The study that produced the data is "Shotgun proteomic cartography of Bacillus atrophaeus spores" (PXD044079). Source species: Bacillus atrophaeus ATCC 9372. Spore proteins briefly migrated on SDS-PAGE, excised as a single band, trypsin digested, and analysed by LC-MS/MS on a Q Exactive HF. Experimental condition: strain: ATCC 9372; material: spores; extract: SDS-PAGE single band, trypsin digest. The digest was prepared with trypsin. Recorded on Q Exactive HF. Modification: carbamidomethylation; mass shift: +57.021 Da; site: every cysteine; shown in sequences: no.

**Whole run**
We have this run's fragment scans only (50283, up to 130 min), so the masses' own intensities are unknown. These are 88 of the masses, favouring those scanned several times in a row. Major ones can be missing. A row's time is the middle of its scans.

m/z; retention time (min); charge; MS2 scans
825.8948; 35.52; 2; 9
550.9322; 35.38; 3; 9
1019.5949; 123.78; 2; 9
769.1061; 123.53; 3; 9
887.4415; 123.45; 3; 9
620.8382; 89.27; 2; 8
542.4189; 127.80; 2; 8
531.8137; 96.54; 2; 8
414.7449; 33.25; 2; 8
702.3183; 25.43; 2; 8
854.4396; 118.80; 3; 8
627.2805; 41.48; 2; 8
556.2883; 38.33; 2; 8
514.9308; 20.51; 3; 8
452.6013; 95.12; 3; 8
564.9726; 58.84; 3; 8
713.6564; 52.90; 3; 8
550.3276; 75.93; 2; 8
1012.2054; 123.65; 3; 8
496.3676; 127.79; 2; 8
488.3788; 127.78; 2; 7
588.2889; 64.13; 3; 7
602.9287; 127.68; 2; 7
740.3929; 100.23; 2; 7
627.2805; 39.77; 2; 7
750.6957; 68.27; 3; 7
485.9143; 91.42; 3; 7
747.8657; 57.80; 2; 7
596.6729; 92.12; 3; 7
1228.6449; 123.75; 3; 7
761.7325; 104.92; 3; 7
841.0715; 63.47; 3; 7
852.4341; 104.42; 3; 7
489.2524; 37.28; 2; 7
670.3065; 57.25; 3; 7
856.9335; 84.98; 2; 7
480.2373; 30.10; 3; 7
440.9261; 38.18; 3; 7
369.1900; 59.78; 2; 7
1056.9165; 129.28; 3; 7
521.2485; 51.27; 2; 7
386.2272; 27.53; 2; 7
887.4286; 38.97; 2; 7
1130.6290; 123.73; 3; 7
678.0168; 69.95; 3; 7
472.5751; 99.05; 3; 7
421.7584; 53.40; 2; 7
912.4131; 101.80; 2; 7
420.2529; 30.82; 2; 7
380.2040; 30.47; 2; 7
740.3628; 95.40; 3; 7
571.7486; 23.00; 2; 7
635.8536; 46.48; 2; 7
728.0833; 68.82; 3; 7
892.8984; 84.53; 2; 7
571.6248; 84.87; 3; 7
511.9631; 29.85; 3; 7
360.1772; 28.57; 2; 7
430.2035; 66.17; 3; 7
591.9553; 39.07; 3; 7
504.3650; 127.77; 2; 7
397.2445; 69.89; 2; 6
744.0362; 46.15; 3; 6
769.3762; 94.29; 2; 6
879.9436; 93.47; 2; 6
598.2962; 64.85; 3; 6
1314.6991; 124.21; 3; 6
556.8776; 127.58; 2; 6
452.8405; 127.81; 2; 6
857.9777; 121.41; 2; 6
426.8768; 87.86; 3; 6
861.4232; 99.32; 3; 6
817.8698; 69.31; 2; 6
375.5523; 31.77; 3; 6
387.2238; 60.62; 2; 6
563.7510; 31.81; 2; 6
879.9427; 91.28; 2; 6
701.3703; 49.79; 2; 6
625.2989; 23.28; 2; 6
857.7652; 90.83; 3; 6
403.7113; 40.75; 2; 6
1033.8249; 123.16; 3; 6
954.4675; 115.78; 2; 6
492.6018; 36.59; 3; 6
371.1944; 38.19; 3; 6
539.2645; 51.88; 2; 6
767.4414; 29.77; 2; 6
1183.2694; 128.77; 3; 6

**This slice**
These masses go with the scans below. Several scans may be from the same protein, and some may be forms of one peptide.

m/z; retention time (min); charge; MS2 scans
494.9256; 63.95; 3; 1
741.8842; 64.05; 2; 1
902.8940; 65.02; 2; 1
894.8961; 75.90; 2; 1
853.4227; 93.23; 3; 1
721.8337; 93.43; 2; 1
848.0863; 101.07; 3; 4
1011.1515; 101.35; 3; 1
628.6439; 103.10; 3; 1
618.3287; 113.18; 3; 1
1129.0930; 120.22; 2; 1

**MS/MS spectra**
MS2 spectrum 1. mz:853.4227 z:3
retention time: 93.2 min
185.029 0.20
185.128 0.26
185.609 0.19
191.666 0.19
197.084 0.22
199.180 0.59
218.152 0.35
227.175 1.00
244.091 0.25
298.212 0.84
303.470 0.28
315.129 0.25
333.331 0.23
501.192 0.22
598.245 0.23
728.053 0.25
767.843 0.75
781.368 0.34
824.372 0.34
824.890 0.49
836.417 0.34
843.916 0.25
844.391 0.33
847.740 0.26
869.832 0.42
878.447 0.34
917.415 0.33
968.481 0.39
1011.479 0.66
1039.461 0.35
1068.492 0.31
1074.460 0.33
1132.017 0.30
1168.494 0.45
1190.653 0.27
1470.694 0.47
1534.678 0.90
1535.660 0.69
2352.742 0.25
Ions assigned: {"a(2)": 199.180, "b(2)": 227.175, "b(3)": 298.212, "internal ANE": 315.129, "y(13)(2+)": 767.843, "y(14)(2+)": 824.372, "p-17(3+)": 847.740, "y(16)(2+)": 917.415, "y(13)": 1534.678}
Interpretation: ILALANEADIPADHVYEVNM[+15.9949]SEK
Confidence in the match: probable, 90%
Competing matches: none

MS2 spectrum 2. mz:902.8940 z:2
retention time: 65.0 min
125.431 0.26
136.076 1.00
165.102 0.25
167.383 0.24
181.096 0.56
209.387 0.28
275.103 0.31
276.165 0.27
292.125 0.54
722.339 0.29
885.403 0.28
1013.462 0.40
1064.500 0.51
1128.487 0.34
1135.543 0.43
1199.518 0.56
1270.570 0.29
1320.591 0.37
Ions assigned: {"immonium Y": 136.076, "b(2)-17": 275.103, "y(2)": 276.165, "b(2)": 292.125, "y(6)": 722.339, "y(7)": 885.403, "y(8)": 1013.462, "y(9)": 1128.487, "y(10)": 1199.518, "y(11)": 1270.570}
Interpretation: YQENAADQYGM[+15.9949]ELTR
Confidence in the match: secure, 99%
Competing matches: none

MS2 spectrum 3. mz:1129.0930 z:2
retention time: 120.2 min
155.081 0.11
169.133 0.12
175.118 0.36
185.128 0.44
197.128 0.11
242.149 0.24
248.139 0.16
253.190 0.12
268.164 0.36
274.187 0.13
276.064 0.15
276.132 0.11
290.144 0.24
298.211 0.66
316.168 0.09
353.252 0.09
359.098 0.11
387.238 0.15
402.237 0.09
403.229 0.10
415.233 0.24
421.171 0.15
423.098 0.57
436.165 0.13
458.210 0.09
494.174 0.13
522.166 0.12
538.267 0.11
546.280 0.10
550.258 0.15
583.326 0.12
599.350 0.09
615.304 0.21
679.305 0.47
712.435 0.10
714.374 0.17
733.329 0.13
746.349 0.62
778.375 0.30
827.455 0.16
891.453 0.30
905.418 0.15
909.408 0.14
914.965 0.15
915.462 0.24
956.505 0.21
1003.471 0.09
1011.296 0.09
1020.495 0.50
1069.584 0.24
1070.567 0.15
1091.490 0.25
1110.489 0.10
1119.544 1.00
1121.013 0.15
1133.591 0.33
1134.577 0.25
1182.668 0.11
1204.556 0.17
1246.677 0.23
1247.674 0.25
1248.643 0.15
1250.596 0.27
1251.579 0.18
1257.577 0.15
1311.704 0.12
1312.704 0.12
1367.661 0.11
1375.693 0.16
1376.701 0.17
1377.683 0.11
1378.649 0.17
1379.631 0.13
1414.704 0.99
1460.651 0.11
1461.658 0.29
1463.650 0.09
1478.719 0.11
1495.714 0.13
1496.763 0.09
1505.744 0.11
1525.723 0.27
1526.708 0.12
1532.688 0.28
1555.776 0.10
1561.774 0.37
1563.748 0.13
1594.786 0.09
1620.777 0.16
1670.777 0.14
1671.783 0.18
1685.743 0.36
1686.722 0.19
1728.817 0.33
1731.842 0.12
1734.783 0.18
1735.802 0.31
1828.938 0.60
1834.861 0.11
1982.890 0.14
Ions assigned: {"b(2)": 185.128, "b(3)": 298.211, "y(5)": 546.280, "b(6)": 583.326, "y(8)": 905.418, "y(17)(2+)": 914.965, "y(17)(2+)+i": 915.462, "y(10)": 1091.490, "y(11)": 1204.556, "y(13)": 1414.704, "y(14)": 1561.774, "y(17)": 1828.938}
Interpretation: IAIMPGIFPIIADTEEEAQAK
Confidence in the match: secure, 99%
Competing matches: none

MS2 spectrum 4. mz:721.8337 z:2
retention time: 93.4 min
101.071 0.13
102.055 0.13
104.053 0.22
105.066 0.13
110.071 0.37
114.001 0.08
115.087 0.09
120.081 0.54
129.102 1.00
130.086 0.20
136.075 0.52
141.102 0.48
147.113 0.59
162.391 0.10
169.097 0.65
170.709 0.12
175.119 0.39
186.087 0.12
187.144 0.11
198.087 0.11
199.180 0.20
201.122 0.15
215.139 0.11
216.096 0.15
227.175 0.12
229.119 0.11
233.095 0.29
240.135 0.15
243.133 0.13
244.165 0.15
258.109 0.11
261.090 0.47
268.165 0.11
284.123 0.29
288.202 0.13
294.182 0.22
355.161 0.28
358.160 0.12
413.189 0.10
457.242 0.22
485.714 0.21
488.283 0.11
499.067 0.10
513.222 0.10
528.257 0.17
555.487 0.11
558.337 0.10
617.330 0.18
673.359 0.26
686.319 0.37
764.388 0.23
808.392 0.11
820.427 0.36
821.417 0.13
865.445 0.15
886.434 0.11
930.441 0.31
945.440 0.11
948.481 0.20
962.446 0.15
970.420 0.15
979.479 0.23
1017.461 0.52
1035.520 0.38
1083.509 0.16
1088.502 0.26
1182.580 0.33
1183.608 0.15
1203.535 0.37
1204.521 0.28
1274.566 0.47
Ions assigned: {"immonium M": 104.053, "immonium F": 120.081, "y(1)-18": 129.102, "y(1)-17": 130.086, "immonium Y": 136.075, "a(2)": 141.102, "y(1)": 147.113, "b(2)": 169.097, "b(3)": 240.135, "internal ADA": 258.109, "internal PAD": 284.123, "y(2)": 294.182, "b(4)": 355.161, "y(3)": 457.242, "b(6)": 513.222, "y(12)(2+)": 686.319, "y(7)": 930.441, "y(8)": 1017.461, "y(9)": 1088.502, "y(10)": 1203.535, "y(11)": 1274.566}
Interpretation: APADASMNLDYFK
Confidence in the match: secure, 99%
Competing matches: none
Looks chimeric with: VKTHEMEDLVNTFENQVK (3+, m/z 721.03): y(4) 488.283, y(6) 764.388, y(7) 865.445, y(8) 979.479, b(9) 1083.509, b(10) 1182.580

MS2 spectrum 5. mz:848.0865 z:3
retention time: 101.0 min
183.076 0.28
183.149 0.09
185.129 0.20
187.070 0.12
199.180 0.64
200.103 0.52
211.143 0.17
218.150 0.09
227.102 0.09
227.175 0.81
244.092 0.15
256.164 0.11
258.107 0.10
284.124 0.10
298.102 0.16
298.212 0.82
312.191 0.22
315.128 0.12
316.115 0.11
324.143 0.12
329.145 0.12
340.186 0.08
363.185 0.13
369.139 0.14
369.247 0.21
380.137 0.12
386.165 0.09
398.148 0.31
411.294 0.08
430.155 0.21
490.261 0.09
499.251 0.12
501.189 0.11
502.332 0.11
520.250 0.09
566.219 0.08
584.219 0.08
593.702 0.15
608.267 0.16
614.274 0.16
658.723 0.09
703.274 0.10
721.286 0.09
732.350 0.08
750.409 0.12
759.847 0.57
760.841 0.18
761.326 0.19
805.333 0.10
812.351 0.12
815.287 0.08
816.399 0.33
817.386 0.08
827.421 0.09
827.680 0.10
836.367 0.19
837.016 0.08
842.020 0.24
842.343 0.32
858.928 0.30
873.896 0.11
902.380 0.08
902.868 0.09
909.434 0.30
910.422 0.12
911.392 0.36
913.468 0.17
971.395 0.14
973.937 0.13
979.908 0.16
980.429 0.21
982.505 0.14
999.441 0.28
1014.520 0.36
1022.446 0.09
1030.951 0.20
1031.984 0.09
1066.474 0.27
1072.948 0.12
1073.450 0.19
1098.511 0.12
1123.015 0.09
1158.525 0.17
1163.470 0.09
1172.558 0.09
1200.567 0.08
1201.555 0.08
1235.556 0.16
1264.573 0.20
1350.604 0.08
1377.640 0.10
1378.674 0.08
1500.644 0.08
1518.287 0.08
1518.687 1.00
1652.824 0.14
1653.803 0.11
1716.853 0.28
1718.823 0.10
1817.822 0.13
Against scan 1, this peptide measures about 16.01 Da lighter. The peaks in common include that scan's b(2) and b(3). Shifted by that mass, divided by the ion's charge: scan 1's y(13) to 1518.687, y(13)(2+) to 759.847.
Ions assigned: {"a(2)": 199.180, "b(2)": 227.175, "internal ALA": 256.164, "internal PAD": 284.124, "internal EAD-18": 298.102, "b(3)": 298.212, "internal ANE": 315.128, "internal EAD": 316.115, "y(3)": 363.185, "internal LALA": 369.247, "b(4)": 411.294, "internal NEAD": 430.155, "internal PADHV": 520.250, "y(5)": 608.267, "y(13)(2+)": 759.847, "y(14)(2+)": 816.399, "y(7)": 836.367, "y(15)(2+)": 873.896, "y(16)(2+)": 909.434, "y(17)(2+)": 973.937, "y(8)": 999.441, "y(18)-17(2+)": 1022.446, "y(18)(2+)": 1030.951, "y(19)(2+)": 1066.474, "y(9)": 1098.511, "y(20)(2+)": 1123.015, "y(21)(2+)": 1158.525, "y(10)": 1235.556, "y(11)": 1350.604, "y(13)-18": 1500.644, "y(13)": 1518.687, "y(16)": 1817.822}
Interpretation: ILALANEADIPADHVYEVNMSEK
Confidence in the match: secure, 99%
Competing matches: none
Looks chimeric with: AQEGEPLTPELLSSM[+15.9949]YYDLNKK (3+, m/z 848.08): b(2) 200.103, b(3) 329.145, b(4) 386.165, y(4) 502.332, y(10) 1264.573

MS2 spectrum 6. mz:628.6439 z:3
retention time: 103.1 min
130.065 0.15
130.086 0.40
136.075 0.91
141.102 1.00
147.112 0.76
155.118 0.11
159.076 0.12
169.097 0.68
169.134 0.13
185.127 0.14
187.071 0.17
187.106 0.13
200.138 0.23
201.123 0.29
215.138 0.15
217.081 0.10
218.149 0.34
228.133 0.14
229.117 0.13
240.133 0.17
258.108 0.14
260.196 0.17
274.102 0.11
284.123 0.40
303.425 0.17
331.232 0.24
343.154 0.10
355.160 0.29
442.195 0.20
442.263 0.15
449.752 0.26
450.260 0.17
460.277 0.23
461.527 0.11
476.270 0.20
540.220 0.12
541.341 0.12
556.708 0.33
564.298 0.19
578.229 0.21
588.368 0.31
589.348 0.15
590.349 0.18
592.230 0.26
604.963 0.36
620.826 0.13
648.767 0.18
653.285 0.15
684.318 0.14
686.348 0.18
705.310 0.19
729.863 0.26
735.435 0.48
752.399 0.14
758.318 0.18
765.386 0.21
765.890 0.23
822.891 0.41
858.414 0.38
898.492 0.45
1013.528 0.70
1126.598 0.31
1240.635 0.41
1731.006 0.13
Compared with scan 4, this peptide measures about 441.26 Da heavier. Recurring here: that scan's b(2), b(3), b(4) and y(1). Shifted by that mass: scan 4's y(2) to 735.435 (y(6) here), y(3) to 898.492 (y(7) here).
Ions assigned: {"y(1)-17": 130.086, "immonium Y": 136.075, "a(2)": 141.102, "y(1)": 147.112, "internal AS": 159.076, "b(2)": 169.097, "internal LA": 185.127, "internal AD": 187.071, "y(2)-18": 200.138, "y(2)-17": 201.123, "y(2)": 218.149, "internal NL": 228.133, "internal LD": 229.117, "b(3)": 240.133, "internal ADA": 258.108, "internal DAS": 274.102, "internal PAD": 284.123, "y(3)": 331.232, "b(4)": 355.160, "y(4)-18": 442.263, "y(7)(2+)": 449.752, "y(4)": 460.277, "y(5)": 588.368, "y(16)(3+)": 604.963, "y(10)(2+)": 620.826, "y(11)(2+)": 686.348, "y(12)(2+)": 729.863, "y(6)": 735.435, "b(8)": 758.318, "y(13)(2+)": 765.386, "y(13)(2+)+i": 765.890, "y(14)(2+)": 822.891, "y(15)(2+)": 858.414, "y(7)": 898.492, "y(8)": 1013.528, "y(9)": 1126.598, "y(10)": 1240.635}
Interpretation: APADASMNLDYFKELAK
Confidence in the match: secure, 99%
Competing matches: none

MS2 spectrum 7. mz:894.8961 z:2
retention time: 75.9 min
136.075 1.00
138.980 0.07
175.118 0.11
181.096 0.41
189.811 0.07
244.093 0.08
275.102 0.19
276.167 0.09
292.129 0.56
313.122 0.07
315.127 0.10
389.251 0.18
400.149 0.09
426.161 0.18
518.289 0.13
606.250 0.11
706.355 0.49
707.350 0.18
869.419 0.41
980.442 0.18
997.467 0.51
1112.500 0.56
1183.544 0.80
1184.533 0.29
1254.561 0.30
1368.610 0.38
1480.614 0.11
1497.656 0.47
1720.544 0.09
Against scan 2, the neutral mass is about 16.00 Da lighter. The peaks in common include scan 2's b(2) and y(2). Moved by the same mass: scan 2's y(6) to 706.355, y(7) to 869.419, y(8) to 997.467, y(9) to 1112.500, y(10) to 1183.544.
Ions assigned: {"immonium Y": 136.075, "y(1)": 175.118, "internal EN": 244.093, "b(2)-17": 275.102, "y(2)": 276.167, "b(2)": 292.129, "internal ENA": 315.127, "y(3)": 389.251, "y(4)": 518.289, "b(5)": 606.250, "y(6)": 706.355, "y(7)": 869.419, "y(8)-17": 980.442, "y(8)": 997.467, "y(9)": 1112.500, "y(10)": 1183.544, "y(11)": 1254.561, "y(12)": 1368.610, "y(13)-17": 1480.614, "y(13)": 1497.656}
Interpretation: YQENAADQYGMELTR
Confidence in the match: secure, 99%
Competing matches: none

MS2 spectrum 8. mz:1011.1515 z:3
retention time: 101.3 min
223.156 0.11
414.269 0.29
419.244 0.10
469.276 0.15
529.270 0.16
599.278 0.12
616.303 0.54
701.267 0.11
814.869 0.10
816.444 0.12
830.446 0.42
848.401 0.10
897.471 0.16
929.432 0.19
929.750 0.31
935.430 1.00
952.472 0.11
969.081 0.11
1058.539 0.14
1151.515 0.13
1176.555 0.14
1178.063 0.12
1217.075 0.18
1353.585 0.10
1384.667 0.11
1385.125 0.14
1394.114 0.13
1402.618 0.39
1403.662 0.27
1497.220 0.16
Ions assigned: no ion series assigned
Interpretation: unassigned

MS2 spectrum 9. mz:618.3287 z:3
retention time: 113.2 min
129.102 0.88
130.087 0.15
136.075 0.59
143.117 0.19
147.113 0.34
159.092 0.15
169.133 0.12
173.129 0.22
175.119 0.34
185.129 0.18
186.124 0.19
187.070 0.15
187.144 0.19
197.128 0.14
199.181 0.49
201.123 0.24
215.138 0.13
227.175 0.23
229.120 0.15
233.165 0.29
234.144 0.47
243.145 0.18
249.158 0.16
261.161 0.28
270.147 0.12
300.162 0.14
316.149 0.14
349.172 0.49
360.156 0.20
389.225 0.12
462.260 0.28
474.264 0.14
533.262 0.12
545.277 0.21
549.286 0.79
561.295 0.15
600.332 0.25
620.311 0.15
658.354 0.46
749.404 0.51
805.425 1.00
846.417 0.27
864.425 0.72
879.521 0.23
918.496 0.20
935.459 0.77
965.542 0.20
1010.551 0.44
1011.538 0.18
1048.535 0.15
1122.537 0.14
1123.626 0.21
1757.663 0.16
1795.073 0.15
Ions assigned: {"y(1)-18": 129.102, "y(1)-17": 130.087, "y(1)": 147.113, "internal SL-28": 173.129, "internal LA": 185.129, "b(2)": 186.124, "internal AD": 187.070, "internal SL": 201.123, "internal LF-28": 233.165, "y(2)": 234.144, "internal LF": 261.161, "internal DSL": 316.149, "y(3)": 349.172, "internal LDM": 360.156, "y(4)": 462.260, "b(5)": 545.277, "y(5)": 549.286, "b(6)": 658.354, "y(7)": 749.404, "b(7)": 805.425, "y(8)-18": 846.417, "y(8)": 864.425, "b(8)": 918.496, "y(9)": 935.459, "y(10)": 1048.535}
Interpretation: GKLDMLFLADSLSIDSK
Confidence in the match: secure, 99%
Competing matches: none

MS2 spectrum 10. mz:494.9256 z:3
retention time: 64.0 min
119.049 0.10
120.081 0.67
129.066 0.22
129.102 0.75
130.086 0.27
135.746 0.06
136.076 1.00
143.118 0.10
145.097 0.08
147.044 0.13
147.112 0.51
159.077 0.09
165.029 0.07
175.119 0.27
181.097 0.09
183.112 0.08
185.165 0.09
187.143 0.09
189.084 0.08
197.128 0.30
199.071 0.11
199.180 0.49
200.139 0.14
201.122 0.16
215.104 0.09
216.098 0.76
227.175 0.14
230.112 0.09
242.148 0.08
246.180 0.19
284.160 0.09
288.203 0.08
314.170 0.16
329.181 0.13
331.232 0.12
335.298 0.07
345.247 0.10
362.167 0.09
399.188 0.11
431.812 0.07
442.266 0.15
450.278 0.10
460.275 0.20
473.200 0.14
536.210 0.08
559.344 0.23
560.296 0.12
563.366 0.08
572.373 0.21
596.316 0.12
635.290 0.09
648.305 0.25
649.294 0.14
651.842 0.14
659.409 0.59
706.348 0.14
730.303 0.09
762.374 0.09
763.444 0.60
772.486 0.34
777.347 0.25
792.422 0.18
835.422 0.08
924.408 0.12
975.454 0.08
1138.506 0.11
Ions assigned: {"immonium F": 120.081, "y(1)-18": 129.102, "y(1)-17": 130.086, "immonium Y": 136.076, "y(1)": 147.112, "y(2)": 246.180, "internal VDV": 314.170, "y(3)": 345.247, "internal FVD": 362.167, "y(4)-18": 442.266, "y(4)": 460.275, "y(5)": 559.344, "y(10)(2+)": 596.316, "b(5)": 648.305, "y(11)-17(2+)": 651.842, "b(6)": 777.347, "b(7)": 924.408, "b(9)": 1138.506}
Interpretation: YQRAEEFVDVVK
Confidence in the match: secure, 99%
Competing matches: none

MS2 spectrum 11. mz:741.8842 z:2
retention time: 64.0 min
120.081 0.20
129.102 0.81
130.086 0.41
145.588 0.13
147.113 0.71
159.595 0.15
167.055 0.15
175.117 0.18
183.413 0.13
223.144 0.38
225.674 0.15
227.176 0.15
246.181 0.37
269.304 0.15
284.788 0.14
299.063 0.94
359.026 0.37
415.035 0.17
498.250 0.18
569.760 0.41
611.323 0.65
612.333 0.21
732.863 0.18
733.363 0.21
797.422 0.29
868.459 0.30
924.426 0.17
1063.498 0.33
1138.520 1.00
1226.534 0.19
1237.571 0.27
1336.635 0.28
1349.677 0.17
The same neutral mass as scan 10, in a different charge state and at about the same time. Recurring here: scan 10's b(7), b(9), y(1) and y(2).
Ions assigned: {"immonium F": 120.081, "y(1)-18": 129.102, "y(1)-17": 130.086, "y(1)": 147.113, "y(2)": 246.181, "b(9)(2+)": 569.760, "p-17(2+)": 733.363, "b(7)": 924.426, "b(9)": 1138.520, "b(10)": 1237.571, "b(11)": 1336.635}
Interpretation: YQRAEEFVDVVK
Confidence in the match: probable, 90%
Competing matches: none

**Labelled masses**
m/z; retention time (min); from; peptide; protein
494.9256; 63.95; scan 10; YQRAEEFVDVVK; Monooxygenase (A0ABM5M4U0)
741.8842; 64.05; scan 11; YQRAEEFVDVVK; Monooxygenase (A0ABM5M4U0)
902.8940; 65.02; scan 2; YQENAADQYGM[+15.9949]ELTR; Membrane metalloprotease (A0ABM5LUM2)
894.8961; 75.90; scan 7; YQENAADQYGMELTR; Membrane metalloprotease (A0ABM5LUM2)
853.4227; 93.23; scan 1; ILALANEADIPADHVYEVNM[+15.9949]SEK; Membrane metalloprotease (A0ABM5LUM2)
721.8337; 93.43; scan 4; APADASMNLDYFK; Monooxygenase (A0ABM5M4U0)
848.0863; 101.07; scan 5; ILALANEADIPADHVYEVNMSEK; Membrane metalloprotease (A0ABM5LUM2)
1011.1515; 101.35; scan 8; unknown; -
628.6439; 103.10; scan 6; APADASMNLDYFKELAK; Monooxygenase (A0ABM5M4U0)
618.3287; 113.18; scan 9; GKLDMLFLADSLSIDSK; Monooxygenase (A0ABM5M4U0)
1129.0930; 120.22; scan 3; IAIMPGIFPIIADTEEEAQAK; Monooxygenase (A0ABM5M4U0)

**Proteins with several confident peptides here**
- Scans 1, 2, 5 and 7: 2 peptides of Membrane metalloprotease (BATR1942_02755, A0ABM5LUM2). These scans cover residues 217-239 and 355-369 of its 430 residues.
- Scans 3, 4, 6, 9, 10 and 11: 5 peptides of Monooxygenase (BATR1942_20545, A0ABM5M4U0). These scans cover residues 29-45, 50-66, 150-161 and 266-286 of its 441 residues.